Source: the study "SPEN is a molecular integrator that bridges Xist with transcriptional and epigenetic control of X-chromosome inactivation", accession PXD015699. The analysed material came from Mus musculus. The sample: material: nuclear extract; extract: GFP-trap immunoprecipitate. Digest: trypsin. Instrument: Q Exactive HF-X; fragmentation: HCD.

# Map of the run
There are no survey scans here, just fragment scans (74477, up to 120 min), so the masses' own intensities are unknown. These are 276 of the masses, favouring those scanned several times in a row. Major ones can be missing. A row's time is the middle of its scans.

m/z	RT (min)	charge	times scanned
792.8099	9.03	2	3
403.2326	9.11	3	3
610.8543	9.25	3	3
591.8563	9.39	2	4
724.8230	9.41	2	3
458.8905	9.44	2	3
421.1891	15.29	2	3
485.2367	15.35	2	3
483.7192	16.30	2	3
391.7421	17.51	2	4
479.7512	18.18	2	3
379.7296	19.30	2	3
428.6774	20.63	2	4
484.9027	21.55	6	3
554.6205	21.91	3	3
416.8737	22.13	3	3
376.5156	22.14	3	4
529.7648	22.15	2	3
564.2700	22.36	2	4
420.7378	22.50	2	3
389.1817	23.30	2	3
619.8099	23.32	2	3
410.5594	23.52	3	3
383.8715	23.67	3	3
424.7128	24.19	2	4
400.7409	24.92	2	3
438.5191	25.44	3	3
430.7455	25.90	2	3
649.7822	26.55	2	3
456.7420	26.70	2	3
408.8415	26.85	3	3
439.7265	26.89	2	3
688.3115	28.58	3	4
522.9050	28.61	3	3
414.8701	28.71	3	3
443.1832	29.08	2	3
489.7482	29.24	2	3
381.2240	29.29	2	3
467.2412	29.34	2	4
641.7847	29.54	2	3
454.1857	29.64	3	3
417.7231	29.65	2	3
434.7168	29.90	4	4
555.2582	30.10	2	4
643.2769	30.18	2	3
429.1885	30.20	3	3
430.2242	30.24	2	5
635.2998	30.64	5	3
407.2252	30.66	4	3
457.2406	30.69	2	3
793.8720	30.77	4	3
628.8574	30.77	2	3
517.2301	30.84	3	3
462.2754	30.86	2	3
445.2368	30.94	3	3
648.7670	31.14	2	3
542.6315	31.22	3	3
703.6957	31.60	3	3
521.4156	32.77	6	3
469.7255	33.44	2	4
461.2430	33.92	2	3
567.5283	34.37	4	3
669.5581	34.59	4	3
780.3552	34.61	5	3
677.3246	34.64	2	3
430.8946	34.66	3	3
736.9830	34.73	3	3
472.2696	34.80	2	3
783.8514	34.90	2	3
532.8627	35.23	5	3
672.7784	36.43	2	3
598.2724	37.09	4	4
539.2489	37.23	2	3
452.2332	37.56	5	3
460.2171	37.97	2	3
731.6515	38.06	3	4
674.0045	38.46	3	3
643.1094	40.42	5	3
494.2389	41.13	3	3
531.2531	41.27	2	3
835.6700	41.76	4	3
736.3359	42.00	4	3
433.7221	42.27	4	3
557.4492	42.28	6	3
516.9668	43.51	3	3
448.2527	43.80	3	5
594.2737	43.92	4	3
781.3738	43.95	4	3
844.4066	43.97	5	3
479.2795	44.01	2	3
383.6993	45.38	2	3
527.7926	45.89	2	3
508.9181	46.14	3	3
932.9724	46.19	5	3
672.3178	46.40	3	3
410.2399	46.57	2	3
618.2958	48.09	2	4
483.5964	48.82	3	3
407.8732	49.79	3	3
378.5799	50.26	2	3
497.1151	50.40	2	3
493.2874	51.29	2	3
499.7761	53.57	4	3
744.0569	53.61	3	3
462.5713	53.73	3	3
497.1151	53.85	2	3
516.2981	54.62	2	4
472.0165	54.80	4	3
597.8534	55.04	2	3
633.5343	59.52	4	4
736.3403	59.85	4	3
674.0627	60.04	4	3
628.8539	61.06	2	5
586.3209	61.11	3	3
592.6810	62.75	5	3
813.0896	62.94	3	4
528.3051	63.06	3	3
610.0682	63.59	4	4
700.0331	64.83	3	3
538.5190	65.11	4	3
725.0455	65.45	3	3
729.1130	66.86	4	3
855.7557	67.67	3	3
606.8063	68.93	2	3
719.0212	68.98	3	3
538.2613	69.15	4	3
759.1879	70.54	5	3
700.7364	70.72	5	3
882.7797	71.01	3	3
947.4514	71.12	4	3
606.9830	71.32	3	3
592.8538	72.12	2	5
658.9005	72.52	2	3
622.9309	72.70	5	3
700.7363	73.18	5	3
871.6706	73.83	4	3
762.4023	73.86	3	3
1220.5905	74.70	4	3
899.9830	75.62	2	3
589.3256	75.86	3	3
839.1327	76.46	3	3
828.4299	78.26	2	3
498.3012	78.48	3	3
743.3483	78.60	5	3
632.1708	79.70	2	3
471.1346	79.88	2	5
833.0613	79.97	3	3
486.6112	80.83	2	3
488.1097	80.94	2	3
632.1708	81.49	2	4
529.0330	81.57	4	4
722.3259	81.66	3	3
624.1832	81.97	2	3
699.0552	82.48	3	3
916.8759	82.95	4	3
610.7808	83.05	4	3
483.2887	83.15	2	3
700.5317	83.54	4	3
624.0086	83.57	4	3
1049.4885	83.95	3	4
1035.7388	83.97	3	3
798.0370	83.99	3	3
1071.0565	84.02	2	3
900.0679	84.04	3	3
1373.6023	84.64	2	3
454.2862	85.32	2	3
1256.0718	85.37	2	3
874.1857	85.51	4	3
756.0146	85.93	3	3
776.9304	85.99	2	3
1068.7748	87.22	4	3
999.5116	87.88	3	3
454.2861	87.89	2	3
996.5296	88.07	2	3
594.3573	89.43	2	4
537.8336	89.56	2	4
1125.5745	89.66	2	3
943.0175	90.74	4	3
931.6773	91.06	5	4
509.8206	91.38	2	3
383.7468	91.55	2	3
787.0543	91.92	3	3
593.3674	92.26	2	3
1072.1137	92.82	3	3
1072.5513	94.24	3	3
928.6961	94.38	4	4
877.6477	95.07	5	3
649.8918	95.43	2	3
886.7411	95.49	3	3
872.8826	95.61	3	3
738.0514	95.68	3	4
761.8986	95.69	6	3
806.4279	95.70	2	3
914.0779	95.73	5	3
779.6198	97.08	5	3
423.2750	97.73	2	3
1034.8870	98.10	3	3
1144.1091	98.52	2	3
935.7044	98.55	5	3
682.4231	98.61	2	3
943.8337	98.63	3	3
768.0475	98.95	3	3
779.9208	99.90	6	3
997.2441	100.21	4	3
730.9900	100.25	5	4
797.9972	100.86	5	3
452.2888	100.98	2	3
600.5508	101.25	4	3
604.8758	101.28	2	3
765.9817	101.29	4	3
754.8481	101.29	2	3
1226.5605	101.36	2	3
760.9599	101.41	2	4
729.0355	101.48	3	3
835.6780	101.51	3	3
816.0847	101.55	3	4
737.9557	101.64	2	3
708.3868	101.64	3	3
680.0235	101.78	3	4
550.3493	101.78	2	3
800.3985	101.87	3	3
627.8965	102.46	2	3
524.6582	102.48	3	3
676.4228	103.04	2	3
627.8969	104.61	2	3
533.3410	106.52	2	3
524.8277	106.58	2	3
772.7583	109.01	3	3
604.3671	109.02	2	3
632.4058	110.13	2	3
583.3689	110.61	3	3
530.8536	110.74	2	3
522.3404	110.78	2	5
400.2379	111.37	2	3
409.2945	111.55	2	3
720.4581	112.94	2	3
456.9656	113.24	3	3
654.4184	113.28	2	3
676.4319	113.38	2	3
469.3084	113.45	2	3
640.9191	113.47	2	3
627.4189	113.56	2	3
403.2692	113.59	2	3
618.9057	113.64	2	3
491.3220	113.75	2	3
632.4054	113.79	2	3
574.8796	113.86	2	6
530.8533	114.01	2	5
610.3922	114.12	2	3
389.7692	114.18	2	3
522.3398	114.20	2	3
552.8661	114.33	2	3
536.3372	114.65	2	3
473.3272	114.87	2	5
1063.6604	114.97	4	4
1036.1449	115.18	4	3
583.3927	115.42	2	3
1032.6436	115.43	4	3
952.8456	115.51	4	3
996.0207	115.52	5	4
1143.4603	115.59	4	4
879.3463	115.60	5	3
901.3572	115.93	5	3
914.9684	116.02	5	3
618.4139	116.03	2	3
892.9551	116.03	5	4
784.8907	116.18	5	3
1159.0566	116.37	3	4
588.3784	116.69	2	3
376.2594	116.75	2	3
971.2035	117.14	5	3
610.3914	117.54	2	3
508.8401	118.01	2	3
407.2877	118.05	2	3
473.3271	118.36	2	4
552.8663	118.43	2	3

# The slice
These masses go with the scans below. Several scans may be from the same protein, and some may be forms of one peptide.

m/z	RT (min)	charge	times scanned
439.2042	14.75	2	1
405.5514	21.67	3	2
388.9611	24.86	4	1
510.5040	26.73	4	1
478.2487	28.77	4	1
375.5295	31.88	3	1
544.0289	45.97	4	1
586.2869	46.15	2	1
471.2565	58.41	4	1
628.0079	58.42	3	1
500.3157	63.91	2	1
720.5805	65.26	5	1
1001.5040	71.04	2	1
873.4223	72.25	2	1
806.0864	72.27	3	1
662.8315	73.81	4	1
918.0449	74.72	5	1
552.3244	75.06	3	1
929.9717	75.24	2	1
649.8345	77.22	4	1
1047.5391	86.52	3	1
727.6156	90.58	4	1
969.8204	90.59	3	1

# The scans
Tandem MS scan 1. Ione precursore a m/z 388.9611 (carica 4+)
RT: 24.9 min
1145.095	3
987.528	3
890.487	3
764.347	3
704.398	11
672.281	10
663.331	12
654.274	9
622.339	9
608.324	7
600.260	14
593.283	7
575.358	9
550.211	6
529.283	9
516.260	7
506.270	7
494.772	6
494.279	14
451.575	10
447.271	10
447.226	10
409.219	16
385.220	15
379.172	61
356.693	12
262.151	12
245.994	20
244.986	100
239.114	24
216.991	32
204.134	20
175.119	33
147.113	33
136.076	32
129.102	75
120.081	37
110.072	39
Peptide candidates:
1. VTHVEPWEKGSRK: firm, 99%
Protein: Pre-mRNA-splicing factor 38B (Prpf38b, Q80SY5)
Interpreted peaks: [(129.10, "y1-H2O"), (110.07, "imm H"), (147.11, "y1"), (494.28, "y8^2"), (704.40, "y6"), (451.58, "y11^3"), (447.27, "y4"), (575.36, "y5"), (608.32, "y10^2"), (987.53, "y8"), (890.49, "y7")]

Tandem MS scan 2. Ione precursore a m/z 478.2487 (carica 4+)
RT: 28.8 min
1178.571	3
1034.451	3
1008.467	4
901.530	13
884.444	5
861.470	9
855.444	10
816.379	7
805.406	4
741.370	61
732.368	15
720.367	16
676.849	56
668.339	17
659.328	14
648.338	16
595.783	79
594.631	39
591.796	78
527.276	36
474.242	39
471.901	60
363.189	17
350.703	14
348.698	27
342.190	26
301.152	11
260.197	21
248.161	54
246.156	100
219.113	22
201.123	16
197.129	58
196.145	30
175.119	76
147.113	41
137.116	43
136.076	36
Peptide candidates:
1. KDGKEGIEEIDRHVER: firm, 99%
Protein: Pre-mRNA-splicing factor 38B (Prpf38b, Q80SY5)
Interpreted peaks: [(591.80, "y9^2"), (175.12, "y1"), (741.37, "y12^2"), (676.85, "y11^2"), (594.63, "y15^3"), (527.28, "y8^2"), (348.70, "y5^2"), (668.34, "y11-NH3^2"), (648.34, "y10^2"), (732.37, "y12-H2O^2"), (301.15, "b3")]

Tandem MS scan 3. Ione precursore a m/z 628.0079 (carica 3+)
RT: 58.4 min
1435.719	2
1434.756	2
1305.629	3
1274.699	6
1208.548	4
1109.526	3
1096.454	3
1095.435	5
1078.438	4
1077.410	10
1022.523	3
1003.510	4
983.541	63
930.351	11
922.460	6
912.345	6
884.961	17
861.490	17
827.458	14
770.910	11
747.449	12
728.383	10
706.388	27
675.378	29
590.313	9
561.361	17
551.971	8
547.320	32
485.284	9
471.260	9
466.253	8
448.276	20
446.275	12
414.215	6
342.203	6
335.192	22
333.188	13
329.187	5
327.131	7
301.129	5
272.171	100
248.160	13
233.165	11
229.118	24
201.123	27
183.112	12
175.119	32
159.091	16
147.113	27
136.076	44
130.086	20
Peptide candidates:
1. LDIEHGEKVNWLLSTK: firm, 99%
Protein: WD repeat-containing protein 53 (Wdr53, Q9DB94)
Interpreted peaks: [(147.11, "y1"), (201.12, "a2"), (706.39, "y12^2"), (229.12, "b2"), (335.19, "y3"), (448.28, "y4"), (130.09, "y1-NH3"), (884.96, "y15^2"), (561.36, "y5"), (861.49, "y7"), (159.09, "imm W"), (827.46, "y14^2"), (248.16, "y2"), (770.91, "y13^2"), (590.31, "y15^3"), (551.97, "y14^3"), (414.22, "internal NWL"), (1274.70, "y11"), (342.20, "b3"), (922.46, "b8"), (1003.51, "b9-H2O")]

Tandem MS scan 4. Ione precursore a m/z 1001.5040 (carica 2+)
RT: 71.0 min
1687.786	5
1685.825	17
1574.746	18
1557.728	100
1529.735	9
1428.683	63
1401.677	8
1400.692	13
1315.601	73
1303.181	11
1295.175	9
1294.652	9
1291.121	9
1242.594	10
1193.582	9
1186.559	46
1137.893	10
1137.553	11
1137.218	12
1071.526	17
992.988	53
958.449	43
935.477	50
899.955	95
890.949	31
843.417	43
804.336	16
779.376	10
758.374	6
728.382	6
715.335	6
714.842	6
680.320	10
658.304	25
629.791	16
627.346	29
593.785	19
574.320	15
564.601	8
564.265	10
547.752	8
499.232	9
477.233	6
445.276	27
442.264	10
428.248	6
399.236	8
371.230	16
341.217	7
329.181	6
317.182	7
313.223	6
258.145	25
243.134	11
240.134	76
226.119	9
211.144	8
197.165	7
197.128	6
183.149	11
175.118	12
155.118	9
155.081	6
Peptide candidates:
1. IERLDTDDLDEIEKIAN: firm, 99%
Protein: ATP-dependent RNA helicase DDX19A (Ddx19a, Q61655)
Interpreted peaks: [(1557.73, "b13"), (899.96, "b15^2"), (240.13, "internal EK-H2O"), (1315.60, "b11"), (1428.68, "b12"), (992.99, "p-NH3^2"), (935.48, "b16^2"), (1186.56, "b10"), (843.42, "b7"), (958.45, "b8"), (890.95, "b15-H2O^2"), (627.35, "b5"), (445.28, "y4"), (258.15, "internal EK"), (658.30, "b11^2"), (593.79, "b10^2"), (1071.53, "b9"), (1685.83, "b14"), (371.23, "internal IEK"), (574.32, "y5"), (1400.69, "a12"), (243.13, "b2"), (779.38, "b13^2"), (442.26, "internal EKIA"), (1529.74, "a13"), (399.24, "b3"), (317.18, "y3"), (714.84, "b12^2"), (313.22, "internal KIA"), (428.25, "y4-NH3")]

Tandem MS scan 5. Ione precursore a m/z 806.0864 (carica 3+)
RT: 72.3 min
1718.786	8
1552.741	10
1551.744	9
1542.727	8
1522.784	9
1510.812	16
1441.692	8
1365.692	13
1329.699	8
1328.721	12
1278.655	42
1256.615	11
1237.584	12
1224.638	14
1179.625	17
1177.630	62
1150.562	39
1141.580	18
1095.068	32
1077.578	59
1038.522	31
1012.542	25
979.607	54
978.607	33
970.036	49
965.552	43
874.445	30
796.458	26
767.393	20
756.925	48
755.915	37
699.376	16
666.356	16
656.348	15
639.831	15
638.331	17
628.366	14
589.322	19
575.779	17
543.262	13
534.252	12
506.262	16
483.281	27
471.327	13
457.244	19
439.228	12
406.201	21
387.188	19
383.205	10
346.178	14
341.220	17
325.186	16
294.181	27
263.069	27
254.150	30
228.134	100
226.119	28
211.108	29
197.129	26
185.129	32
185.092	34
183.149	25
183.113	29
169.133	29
Peptide candidates:
1. VQLYELKTYHEVVDEIYFK: firm, 99%
Protein: Pre-mRNA-splicing factor 38B (Prpf38b, Q80SY5)
Interpreted peaks: [(228.13, "b2"), (1278.66, "y10"), (1150.56, "y18-NH3^2"), (1095.07, "y17^2"), (1038.52, "y16^2"), (211.11, "b2-NH3"), (294.18, "y2"), (1012.54, "y8"), (406.20, "internal LYE"), (457.24, "y3"), (1141.58, "y9"), (341.22, "b3"), (638.33, "b10^2"), (699.38, "y5"), (639.83, "y10^2"), (1542.73, "y12"), (1441.69, "y11")]

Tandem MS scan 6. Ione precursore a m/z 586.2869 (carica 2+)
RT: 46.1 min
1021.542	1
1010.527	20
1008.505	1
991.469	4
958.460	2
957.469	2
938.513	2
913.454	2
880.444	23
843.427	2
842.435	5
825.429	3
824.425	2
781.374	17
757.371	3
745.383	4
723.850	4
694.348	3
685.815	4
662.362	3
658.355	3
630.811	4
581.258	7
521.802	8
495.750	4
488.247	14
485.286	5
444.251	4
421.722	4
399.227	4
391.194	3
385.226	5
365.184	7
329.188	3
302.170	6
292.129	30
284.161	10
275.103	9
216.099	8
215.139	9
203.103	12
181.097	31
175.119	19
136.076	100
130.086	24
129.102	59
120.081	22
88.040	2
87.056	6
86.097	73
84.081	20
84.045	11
Peptide candidates:
1. YQVSLSESMK: firm, 99%
Protein: Endothelial transcription factor GATA-2 (Gata2, O09100)
Interpreted peaks: [(136.08, "imm Y"), (86.10, "imm L/I"), (129.10, "y1-H2O"), (292.13, "b2"), (130.09, "y1-NH3"), (880.44, "y8"), (84.08, "imm K-NH3"), (781.37, "y7"), (84.05, "imm E-H2O"), (275.10, "b2-NH3"), (365.18, "y3"), (581.26, "y5"), (495.75, "y9-H2O^2"), (991.47, "y9-NH3"), (694.35, "y6"), (391.19, "b3"), (1008.51, "y9")]

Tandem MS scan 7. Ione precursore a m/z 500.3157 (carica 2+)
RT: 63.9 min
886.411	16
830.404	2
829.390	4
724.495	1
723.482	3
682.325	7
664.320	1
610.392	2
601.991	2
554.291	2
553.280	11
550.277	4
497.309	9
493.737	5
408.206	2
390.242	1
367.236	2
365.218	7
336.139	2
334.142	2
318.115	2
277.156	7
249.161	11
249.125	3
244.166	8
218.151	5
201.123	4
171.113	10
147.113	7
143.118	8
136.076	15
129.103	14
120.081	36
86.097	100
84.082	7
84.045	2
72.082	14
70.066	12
Peptide candidates:
1. LYIIPGVPK: firm, 99%
Protein: m7GpppN-mRNA hydrolase (Dcp2, Q9CYC6)
Interpreted peaks: [(86.10, "imm L/I"), (136.08, "imm Y"), (72.08, "imm V"), (129.10, "y1-H2O"), (70.07, "imm P"), (249.16, "y5^2"), (497.31, "y5"), (244.17, "y2"), (147.11, "y1"), (277.16, "b2"), (84.08, "imm K-NH3"), (723.48, "y7"), (610.39, "y6"), (367.24, "internal IPGV"), (390.24, "b3")]
Probable co-eluting peptide: IGFEGMFAK [z=2] - b2 171.11, y2 218.15, y3 365.22, y5 553.28, y6 682.33, y7 829.39, y8 886.41

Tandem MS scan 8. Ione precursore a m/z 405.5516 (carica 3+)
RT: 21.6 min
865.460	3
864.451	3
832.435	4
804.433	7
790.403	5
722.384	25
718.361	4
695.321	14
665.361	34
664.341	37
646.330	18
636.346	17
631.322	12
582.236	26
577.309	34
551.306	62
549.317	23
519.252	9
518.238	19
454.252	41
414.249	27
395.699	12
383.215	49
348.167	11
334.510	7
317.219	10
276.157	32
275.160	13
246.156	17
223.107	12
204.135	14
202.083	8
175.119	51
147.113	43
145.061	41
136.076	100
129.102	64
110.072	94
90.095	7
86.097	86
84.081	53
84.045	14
Peptide candidates:
1. ARVSYSPAHAR: firm, 99%
Protein: Endothelial transcription factor GATA-2 (Gata2, O09100)
Interpreted peaks: [(136.08, "imm Y"), (110.07, "imm H"), (551.31, "y5"), (175.12, "y1"), (383.22, "y3"), (454.25, "y4"), (664.34, "b6"), (577.31, "b5"), (276.16, "y5^2"), (414.25, "b4"), (549.32, "a5"), (646.33, "b6-H2O"), (636.35, "a6"), (246.16, "y2"), (804.43, "a8"), (832.44, "b8")]

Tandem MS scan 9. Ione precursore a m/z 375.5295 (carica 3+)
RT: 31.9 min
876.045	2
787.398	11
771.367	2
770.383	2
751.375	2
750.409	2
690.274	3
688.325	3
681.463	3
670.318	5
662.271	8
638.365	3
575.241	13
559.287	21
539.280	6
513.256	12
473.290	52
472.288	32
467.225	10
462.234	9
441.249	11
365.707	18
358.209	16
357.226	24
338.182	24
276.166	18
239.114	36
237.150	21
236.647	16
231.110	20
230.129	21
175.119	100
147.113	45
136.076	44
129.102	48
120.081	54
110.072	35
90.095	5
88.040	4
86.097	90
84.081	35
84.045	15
Against scan 1, the neutral mass is about 428.25 Da lighter. The peaks in common include scan 1's y1. Moved by the same mass: that scan's y7 to 462.23 (y3 here), y8 to 559.29 (y4 here).
Peptide candidates:
1. VTHVEPWEK: firm, 99%
Protein: Pre-mRNA-splicing factor 38B (Prpf38b, Q80SY5)
Interpreted peaks: [(129.10, "y1-H2O"), (147.11, "y1"), (110.07, "imm H"), (84.08, "imm K-NH3"), (338.18, "b3"), (559.29, "y4"), (84.05, "imm E-H2O"), (513.26, "y8^2"), (787.40, "y6"), (462.23, "y3"), (670.32, "y5-H2O"), (688.33, "y5")]

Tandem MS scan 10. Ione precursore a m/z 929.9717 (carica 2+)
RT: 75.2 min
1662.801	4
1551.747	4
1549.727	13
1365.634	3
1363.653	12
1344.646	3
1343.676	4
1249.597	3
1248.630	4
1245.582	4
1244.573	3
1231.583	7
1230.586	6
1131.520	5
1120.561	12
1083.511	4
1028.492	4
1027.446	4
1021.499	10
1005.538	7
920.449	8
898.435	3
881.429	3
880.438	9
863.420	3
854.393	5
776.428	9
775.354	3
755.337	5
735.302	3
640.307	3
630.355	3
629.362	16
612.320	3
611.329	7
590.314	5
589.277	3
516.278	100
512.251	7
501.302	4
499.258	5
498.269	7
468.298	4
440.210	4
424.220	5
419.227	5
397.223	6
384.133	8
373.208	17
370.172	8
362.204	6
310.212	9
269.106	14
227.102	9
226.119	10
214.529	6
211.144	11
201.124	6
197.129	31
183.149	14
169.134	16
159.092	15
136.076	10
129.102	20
Peptide candidates:
1. VPIWDQDTQFLPGSQK: firm, 99%
Protein: WD repeat-containing protein 74 (Wdr74, Q8VCG3)
Interpreted peaks: [(516.28, "y5"), (197.13, "b2"), (129.10, "y1-H2O"), (629.36, "y6"), (169.13, "a2"), (159.09, "imm W"), (183.15, "internal PI-CO"), (1549.73, "y13"), (1120.56, "y10"), (1363.65, "y12"), (211.14, "internal PI"), (880.44, "y15^2"), (310.21, "b3"), (776.43, "y7"), (370.17, "internal PGSQ"), (512.25, "internal PIWD"), (1231.58, "y11-NH3"), (498.27, "y5-H2O"), (1005.54, "y9"), (611.33, "b5"), (397.22, "internal PIW"), (1230.59, "b10"), (362.20, "y3"), (419.23, "y4"), (854.39, "b7"), (755.34, "internal PIWDQD"), (499.26, "y5-NH3"), (1248.63, "y11"), (1083.51, "b9"), (1343.68, "b11"), (1662.80, "y14"), (640.31, "internal PIWDQ")]

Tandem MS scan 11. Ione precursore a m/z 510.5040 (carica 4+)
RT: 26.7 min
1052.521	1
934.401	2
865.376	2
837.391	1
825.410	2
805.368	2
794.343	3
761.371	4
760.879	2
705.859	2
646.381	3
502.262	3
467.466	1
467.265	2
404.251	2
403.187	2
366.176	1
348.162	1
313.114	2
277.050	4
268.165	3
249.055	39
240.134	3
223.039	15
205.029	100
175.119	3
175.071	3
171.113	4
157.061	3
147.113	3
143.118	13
Peptide candidates:
1. AVDSQQTEKENYLEKEK: good, 90%
Protein: Shugoshin 2A (Sgo2a, Q7TSY8)
Interpreted peaks: [(143.12, "a2"), (761.37, "y12-NH3^2"), (171.11, "b2"), (646.38, "y5"), (147.11, "y1"), (705.86, "y11^2"), (825.41, "y13-NH3^2"), (404.25, "y3"), (760.88, "y12-H2O^2"), (1052.52, "y8")]

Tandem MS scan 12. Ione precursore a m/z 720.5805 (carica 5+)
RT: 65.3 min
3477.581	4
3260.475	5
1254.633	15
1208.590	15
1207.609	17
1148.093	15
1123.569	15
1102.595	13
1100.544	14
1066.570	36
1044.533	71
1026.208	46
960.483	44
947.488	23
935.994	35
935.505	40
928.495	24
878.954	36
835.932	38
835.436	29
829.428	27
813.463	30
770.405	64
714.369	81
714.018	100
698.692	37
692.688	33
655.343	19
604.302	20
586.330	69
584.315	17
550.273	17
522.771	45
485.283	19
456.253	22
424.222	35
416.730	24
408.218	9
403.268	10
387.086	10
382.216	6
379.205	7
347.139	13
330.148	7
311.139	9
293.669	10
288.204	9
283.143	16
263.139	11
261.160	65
Peptide candidates:
1. LFYVPQRPYMTLGTLRDQVIYPDGKEDQKK: good, 90%
Protein: ATP-binding cassette sub-family D member 3 (Abcd3, P55096)
Interpreted peaks: [(1044.53, "y9"), (261.16, "b2"), (1026.21, "y26^3"), (522.77, "y9^2"), (424.22, "b3"), (416.73, "y7^2"), (947.49, "y8"), (604.30, "y10^2"), (1207.61, "y10"), (403.27, "y3"), (408.22, "y7-NH3^2")]

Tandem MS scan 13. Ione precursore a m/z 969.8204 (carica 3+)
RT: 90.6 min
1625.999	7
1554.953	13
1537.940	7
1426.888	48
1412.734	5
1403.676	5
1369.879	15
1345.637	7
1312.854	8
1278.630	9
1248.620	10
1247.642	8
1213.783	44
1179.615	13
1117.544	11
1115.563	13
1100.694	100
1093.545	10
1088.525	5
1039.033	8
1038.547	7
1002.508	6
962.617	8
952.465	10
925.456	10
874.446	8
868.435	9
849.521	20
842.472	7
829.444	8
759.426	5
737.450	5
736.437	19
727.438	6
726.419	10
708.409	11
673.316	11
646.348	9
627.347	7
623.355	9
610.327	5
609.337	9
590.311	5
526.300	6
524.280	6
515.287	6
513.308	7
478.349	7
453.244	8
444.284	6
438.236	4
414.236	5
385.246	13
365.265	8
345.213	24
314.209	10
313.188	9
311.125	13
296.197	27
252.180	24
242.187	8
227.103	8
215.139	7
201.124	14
Peptide candidates:
1. ASIKDVLDSEGYLLFYHKQFLEYE: good, 90%
Protein: Ubiquitin carboxyl-terminal hydrolase 22 (Usp22, Q5DU02)
Interpreted peaks: [(1115.56, "b11"), (311.13, "y2"), (1093.55, "y8"), (925.46, "y14^2"), (1278.63, "b12"), (842.47, "b8"), (727.44, "b7"), (515.29, "b5"), (1403.68, "y10")]

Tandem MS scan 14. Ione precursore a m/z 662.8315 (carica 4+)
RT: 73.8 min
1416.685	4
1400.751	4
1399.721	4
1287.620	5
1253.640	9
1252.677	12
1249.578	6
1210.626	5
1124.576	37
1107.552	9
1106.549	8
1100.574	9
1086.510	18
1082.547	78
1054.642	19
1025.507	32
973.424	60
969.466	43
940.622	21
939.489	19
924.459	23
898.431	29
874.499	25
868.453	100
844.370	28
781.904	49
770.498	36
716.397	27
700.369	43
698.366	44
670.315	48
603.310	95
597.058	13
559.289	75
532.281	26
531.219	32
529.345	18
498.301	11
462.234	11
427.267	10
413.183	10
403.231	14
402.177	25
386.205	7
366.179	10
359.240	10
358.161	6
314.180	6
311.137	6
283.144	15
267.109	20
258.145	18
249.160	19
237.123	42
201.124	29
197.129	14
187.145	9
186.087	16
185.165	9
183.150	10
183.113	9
Peptide candidates:
1. TYHEVVDEIYFKVTHVEPWEK: firm, 99%
Protein: Pre-mRNA-splicing factor 38B (Prpf38b, Q80SY5)
Interpreted peaks: [(559.29, "y4"), (973.42, "b8"), (781.90, "y12^2"), (670.32, "y5-H2O"), (700.37, "y11^2"), (237.12, "a2"), (1124.58, "y9"), (531.22, "b4"), (1025.51, "y8"), (844.37, "b7"), (402.18, "b3"), (924.46, "y7"), (1086.51, "b9"), (258.15, "y2-H2O"), (1252.68, "y10"), (462.23, "y3"), (366.18, "internal HEV"), (413.18, "internal EPW"), (1107.55, "y9-NH3"), (1106.55, "y9-H2O"), (1249.58, "b10"), (358.16, "internal DEI"), (1399.72, "y11")]
Probable co-eluting peptide: TGLNGLQLAVLAR [z=2] - y3 359.24, b4 386.21, y5 529.35, y10 1054.64

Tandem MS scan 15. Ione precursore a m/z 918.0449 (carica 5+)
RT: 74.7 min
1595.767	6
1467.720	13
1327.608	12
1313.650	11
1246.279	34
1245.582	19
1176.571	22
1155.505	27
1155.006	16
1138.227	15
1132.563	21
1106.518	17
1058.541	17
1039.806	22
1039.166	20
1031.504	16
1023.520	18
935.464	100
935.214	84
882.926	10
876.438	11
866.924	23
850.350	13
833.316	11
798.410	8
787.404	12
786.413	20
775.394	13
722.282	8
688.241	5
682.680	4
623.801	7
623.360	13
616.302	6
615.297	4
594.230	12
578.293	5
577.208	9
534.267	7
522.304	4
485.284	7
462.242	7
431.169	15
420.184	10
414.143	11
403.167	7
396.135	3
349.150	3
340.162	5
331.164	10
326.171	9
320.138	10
Peptide candidates:
1. MNGQYQQPLDSLNNDNKYSLFAVVNHQGTLESGHYTSFIR: good, 90%
Protein: Ubiquitin carboxyl-terminal hydrolase 22 (Usp22, Q5DU02)
Interpreted peaks: [(1246.28, "y33^3"), (866.92, "y15^2"), (786.41, "y6"), (1058.54, "y19^2"), (431.17, "b4"), (850.35, "b7"), (1467.72, "y13"), (623.36, "y5"), (594.23, "b5"), (1313.65, "y23^2"), (414.14, "b4-NH3"), (833.32, "b7-NH3"), (420.18, "internal QYQ"), (577.21, "b5-NH3"), (326.17, "internal PLD"), (798.41, "y14^2"), (722.28, "b6"), (462.24, "y7^2"), (534.27, "y9^2"), (1595.77, "y14"), (616.30, "y16^3"), (578.29, "y15^3"), (522.30, "y4"), (349.15, "internal GQY")]

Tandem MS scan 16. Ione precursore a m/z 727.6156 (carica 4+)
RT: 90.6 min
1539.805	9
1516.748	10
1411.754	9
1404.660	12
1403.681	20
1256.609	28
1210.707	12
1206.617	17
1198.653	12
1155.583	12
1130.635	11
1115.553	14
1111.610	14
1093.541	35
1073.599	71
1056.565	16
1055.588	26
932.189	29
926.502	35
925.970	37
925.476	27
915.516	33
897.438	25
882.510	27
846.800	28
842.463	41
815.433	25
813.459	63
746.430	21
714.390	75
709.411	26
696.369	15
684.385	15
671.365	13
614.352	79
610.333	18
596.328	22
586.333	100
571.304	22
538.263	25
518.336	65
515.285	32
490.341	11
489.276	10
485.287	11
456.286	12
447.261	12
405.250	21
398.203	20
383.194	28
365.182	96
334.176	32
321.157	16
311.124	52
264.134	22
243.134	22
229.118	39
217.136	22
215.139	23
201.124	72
The same neutral mass as scan 13, at another charge and at about the same time. The peaks in common include scan 13's b5, b8, b11, y2, y8, y10 and y14^2.
Peptide candidates:
1. ASIKDVLDSEGYLLFYHKQFLEYE: good, 90%
Protein: Ubiquitin carboxyl-terminal hydrolase 22 (Usp22, Q5DU02)
Interpreted peaks: [(365.18, "y8^3"), (614.35, "b6"), (311.12, "y2"), (842.46, "b8"), (925.97, "y14^2 iso1"), (1093.54, "y8"), (334.18, "internal GYL"), (515.29, "b5"), (1256.61, "y9"), (925.48, "y14^2"), (709.41, "b7-H2O"), (815.43, "y12^2"), (538.26, "y8-H2O^2"), (1403.68, "y10"), (696.37, "b13^2"), (1115.55, "b11"), (456.29, "internal IKDV"), (447.26, "internal GYLL"), (1516.75, "y11")]

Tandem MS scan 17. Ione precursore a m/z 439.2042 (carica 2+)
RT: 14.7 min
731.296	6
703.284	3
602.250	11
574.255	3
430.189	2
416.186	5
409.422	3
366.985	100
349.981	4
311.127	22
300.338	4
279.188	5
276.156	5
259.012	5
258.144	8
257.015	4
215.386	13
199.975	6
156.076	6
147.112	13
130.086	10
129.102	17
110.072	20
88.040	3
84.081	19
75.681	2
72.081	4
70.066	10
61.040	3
Peptide candidates:
1. SRGDGEEK: good, 90%
Protein: Pre-mRNA-splicing factor 38B (Prpf38b, Q80SY5)
Interpreted peaks: [(84.08, "imm K-NH3"), (129.10, "y1-H2O"), (147.11, "y1"), (602.25, "b6"), (130.09, "y1-NH3"), (258.14, "y2-H2O"), (731.30, "b7"), (276.16, "y2"), (416.19, "b4"), (574.26, "a6"), (88.04, "imm D")]

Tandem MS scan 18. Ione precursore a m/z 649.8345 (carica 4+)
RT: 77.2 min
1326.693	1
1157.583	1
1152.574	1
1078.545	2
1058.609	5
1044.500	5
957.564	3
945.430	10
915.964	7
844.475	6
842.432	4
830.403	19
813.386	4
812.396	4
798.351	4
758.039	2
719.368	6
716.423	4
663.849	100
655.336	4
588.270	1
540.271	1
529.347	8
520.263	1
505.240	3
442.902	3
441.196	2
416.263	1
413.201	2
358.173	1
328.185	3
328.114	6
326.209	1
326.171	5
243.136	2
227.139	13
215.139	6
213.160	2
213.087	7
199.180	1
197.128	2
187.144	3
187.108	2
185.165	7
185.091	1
Peptide candidates:
1. (+42.01)-ALVDPDIFNKDPREHYDLLQR: good, 90%
Protein: Mitogen-activated protein kinase kinase kinase kinase 1 (Map4k1, P70218)
Interpreted peaks: [(663.85, "y10^2"), (227.14, "b2"), (529.35, "y4"), (185.17, "internal LV-CO"), (915.96, "y14^2"), (213.09, "internal DP"), (328.11, "internal DPD"), (719.37, "y17^3"), (326.17, "internal PDI"), (798.35, "internal PREHYD"), (655.34, "y10-NH3^2"), (842.43, "y13^2"), (442.90, "y10^3"), (328.19, "internal LVD"), (505.24, "internal FNKD"), (1078.55, "y17^2"), (213.16, "internal LV"), (441.20, "internal DPDI"), (185.09, "internal DP-CO"), (520.26, "internal PREH"), (1326.69, "y10"), (326.21, "b3"), (358.17, "internal NKD"), (416.26, "y3")]

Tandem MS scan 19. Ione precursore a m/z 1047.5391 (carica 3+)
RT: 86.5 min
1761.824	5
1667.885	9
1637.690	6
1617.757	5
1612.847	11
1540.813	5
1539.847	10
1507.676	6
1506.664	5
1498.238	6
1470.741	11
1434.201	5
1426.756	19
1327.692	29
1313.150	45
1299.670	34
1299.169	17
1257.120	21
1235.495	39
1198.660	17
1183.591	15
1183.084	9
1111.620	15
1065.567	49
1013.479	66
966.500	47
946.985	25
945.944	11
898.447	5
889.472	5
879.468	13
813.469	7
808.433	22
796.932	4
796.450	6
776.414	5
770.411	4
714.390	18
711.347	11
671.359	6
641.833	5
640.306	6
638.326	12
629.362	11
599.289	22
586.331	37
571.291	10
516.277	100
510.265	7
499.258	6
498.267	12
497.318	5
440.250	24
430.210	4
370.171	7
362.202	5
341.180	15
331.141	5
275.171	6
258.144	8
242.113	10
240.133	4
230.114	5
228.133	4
Relative to scan 10, this peptide measures about 1281.67 Da heavier. Recurring here: that scan's y3, y5 and y6.
Peptide candidates:
1. NVRNDWLDLRVPIWDQDTQFLPGSQK: good, 90%
Protein: WD repeat-containing protein 74 (Wdr74, Q8VCG3)
Interpreted peaks: [(516.28, "y5"), (1013.48, "b8"), (1313.15, "b21^2"), (946.99, "b15^2"), (599.29, "b5"), (1183.59, "b19^2 iso1"), (498.27, "y5-H2O"), (629.36, "y6"), (242.11, "internal PGS"), (571.29, "a5"), (1183.08, "b19^2"), (258.14, "y2-NH3"), (370.17, "internal PGSQ"), (640.31, "internal PIWDQ"), (796.45, "b13^2"), (499.26, "y5-NH3"), (275.17, "y2"), (898.45, "b7"), (362.20, "y3"), (889.47, "b14^2"), (641.83, "b10^2")]

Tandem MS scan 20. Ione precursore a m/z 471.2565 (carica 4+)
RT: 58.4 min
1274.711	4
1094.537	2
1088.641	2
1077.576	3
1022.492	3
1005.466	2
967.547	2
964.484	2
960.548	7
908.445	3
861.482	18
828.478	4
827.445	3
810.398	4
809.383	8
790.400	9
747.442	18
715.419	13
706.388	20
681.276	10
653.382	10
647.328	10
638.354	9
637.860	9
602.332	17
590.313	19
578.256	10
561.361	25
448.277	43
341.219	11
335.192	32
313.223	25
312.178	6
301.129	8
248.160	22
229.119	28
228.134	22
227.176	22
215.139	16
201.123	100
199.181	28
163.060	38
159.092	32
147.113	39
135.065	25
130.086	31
The same neutral mass as scan 3, in a different charge state and at about the same time. The peaks in common include that scan's y3, y4, y5, y7, y11, y12^2, y14^2 and y15^3.
Peptide candidates:
1. LDIEHGEKVNWLLSTK: firm, 99%
Protein: WD repeat-containing protein 53 (Wdr53, Q9DB94)
Interpreted peaks: [(201.12, "a2"), (448.28, "y4"), (147.11, "y1"), (159.09, "y3-H2O^2"), (335.19, "y3"), (130.09, "y1-NH3"), (199.18, "internal LL-CO"), (229.12, "b2"), (561.36, "y5"), (227.18, "internal LL"), (248.16, "y2"), (706.39, "y12^2"), (590.31, "y15^3"), (861.48, "y7"), (747.44, "y6"), (637.86, "y11^2"), (301.13, "internal NW"), (960.55, "y8"), (1274.71, "y11"), (827.45, "y14^2"), (1088.64, "y9")]

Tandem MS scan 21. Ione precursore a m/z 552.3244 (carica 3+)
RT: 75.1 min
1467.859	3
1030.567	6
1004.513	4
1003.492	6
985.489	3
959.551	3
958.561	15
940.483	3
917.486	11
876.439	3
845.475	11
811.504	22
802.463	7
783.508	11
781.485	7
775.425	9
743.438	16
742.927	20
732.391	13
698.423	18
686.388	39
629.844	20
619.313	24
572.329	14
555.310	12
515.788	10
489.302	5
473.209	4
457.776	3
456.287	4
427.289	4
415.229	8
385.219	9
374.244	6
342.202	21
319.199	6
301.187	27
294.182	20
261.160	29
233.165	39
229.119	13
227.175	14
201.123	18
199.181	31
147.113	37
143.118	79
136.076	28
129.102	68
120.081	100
Peptide candidates:
1. GLILDLLDKMKNPGK: firm, 99%
Protein: Mitogen-activated protein kinase kinase kinase kinase 1 (Map4k1, P70218)
Interpreted peaks: [(143.12, "a2"), (129.10, "y1-H2O"), (686.39, "y12^2"), (147.11, "y1"), (301.19, "y3"), (342.20, "internal ILD"), (629.84, "y11^2"), (742.93, "y13^2"), (572.33, "y10^2"), (917.49, "y8"), (515.79, "y9^2"), (415.23, "y4"), (802.46, "y7"), (1030.57, "y9")]

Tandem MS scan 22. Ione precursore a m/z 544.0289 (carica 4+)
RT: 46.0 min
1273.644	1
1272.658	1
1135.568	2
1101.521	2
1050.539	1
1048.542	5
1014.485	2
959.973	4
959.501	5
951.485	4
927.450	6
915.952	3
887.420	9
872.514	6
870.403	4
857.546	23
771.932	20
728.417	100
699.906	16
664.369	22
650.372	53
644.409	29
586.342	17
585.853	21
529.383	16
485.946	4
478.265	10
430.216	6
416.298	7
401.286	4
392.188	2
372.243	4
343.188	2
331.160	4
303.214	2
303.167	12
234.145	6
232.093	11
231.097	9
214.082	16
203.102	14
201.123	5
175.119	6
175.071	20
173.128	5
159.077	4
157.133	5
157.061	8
Peptide candidates:
1. AALSAAAAHHHSPWTVSPFSK: good, 90%
Protein: Endothelial transcription factor GATA-2 (Gata2, O09100)
Interpreted peaks: [(664.37, "y6"), (478.27, "y4"), (234.15, "y2"), (1048.54, "y9"), (951.49, "y8"), (915.95, "y17^2"), (1135.57, "y10"), (1272.66, "y11")]
Probable co-eluting peptide: SSGVEGRDVVDLIRK [z=3] - b2 175.07, b3 232.09, y2 303.21, b4 331.16, y3 416.30, y4 529.38, y5 644.41, b9 887.42, b11 1101.52

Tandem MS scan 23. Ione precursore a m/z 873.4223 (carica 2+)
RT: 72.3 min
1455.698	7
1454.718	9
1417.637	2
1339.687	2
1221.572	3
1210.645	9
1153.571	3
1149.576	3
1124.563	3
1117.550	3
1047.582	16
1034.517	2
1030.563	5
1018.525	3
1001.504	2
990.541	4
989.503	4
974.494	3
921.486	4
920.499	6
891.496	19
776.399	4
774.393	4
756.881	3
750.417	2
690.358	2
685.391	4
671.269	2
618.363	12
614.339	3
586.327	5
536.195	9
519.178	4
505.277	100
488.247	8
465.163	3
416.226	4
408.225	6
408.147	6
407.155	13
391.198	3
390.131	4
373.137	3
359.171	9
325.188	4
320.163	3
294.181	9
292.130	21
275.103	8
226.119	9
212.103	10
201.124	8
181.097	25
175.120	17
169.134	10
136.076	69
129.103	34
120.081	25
Peptide candidates:
1. YQDEYGVSSVIPNFK: firm, 99%
Protein: E3 ubiquitin-protein ligase RNF138 (Rnf138, Q9CQE0)
Interpreted peaks: [(505.28, "y4"), (136.08, "imm Y"), (129.10, "y1-H2O"), (120.08, "imm F"), (292.13, "b2"), (891.50, "y8"), (1047.58, "y10"), (407.16, "b3"), (618.36, "y5"), (212.10, "internal PN"), (294.18, "y2"), (1454.72, "y13"), (1210.65, "y11"), (536.20, "b4"), (359.17, "internal PNF"), (275.10, "b2-NH3"), (488.25, "y4-NH3"), (408.23, "y3"), (1030.56, "y10-NH3"), (325.19, "internal IPN"), (390.13, "b3-NH3"), (391.20, "y3-NH3"), (373.14, "internal QDE"), (465.16, "internal DEYG"), (320.16, "internal YGV"), (1339.69, "y12")]

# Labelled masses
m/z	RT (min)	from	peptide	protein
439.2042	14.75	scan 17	SRGDGEEK	Prpf38b
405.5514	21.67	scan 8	ARVSYSPAHAR	Gata2
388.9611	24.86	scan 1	VTHVEPWEKGSRK	Prpf38b
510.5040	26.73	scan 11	AVDSQQTEKENYLEKEK	Sgo2a
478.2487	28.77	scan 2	KDGKEGIEEIDRHVER	Prpf38b
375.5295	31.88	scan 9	VTHVEPWEK	Prpf38b
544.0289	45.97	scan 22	AALSAAAAHHHSPWTVSPFSK	Gata2
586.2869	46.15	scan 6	YQVSLSESMK	Gata2
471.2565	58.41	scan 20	LDIEHGEKVNWLLSTK	Wdr53
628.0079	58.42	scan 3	LDIEHGEKVNWLLSTK	Wdr53
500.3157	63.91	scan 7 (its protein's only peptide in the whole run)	LYIIPGVPK	Dcp2 (rests on one peptide)
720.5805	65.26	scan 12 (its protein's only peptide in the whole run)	LFYVPQRPYMTLGTLRDQVIYPDGKEDQKK	Abcd3 (rests on one peptide)
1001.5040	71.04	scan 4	IERLDTDDLDEIEKIAN	Ddx19a
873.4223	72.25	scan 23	YQDEYGVSSVIPNFK	Rnf138
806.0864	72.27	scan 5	VQLYELKTYHEVVDEIYFK	Prpf38b
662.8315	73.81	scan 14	TYHEVVDEIYFKVTHVEPWEK	Prpf38b
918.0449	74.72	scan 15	MNGQYQQPLDSLNNDNKYSLFAVVNHQGTLESGHYTSFIR	Usp22
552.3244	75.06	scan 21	GLILDLLDKMKNPGK	Map4k1
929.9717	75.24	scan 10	VPIWDQDTQFLPGSQK	Wdr74
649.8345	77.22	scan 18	(+42.01)-ALVDPDIFNKDPREHYDLLQR	Map4k1
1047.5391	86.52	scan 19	NVRNDWLDLRVPIWDQDTQFLPGSQK	Wdr74
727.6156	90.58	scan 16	ASIKDVLDSEGYLLFYHKQFLEYE	Usp22
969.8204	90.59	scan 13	ASIKDVLDSEGYLLFYHKQFLEYE	Usp22

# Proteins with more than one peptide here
- Scans 1, 2, 5, 9, 14 and 17: 6 peptides of Pre-mRNA-splicing factor 38B (Prpf38b, Q80SY5). These scans cover residues 75-106, 243-258 and 395-402 of its 542 residues.
- Scans 6, 8 and 22: 3 peptides of Endothelial transcription factor GATA-2 (Gata2, O09100). These scans cover residues 68-78, 103-123 and 213-222 of its 480 residues.
- Scans 10 and 19: 2 peptides of WD repeat-containing protein 74 (Wdr74, Q8VCG3). These scans cover residues 172-197 of its 384 residues.
- Scans 13, 15 and 16: 2 peptides of Ubiquitin carboxyl-terminal hydrolase 22 (Usp22, Q5DU02). These scans cover residues 446-485 and 502-525 of its 525 residues.
- Scans 18 and 21: 2 peptides of Mitogen-activated protein kinase kinase kinase kinase 1 (Map4k1, P70218). These scans cover residues 2-22 and 282-296 of its 827 residues.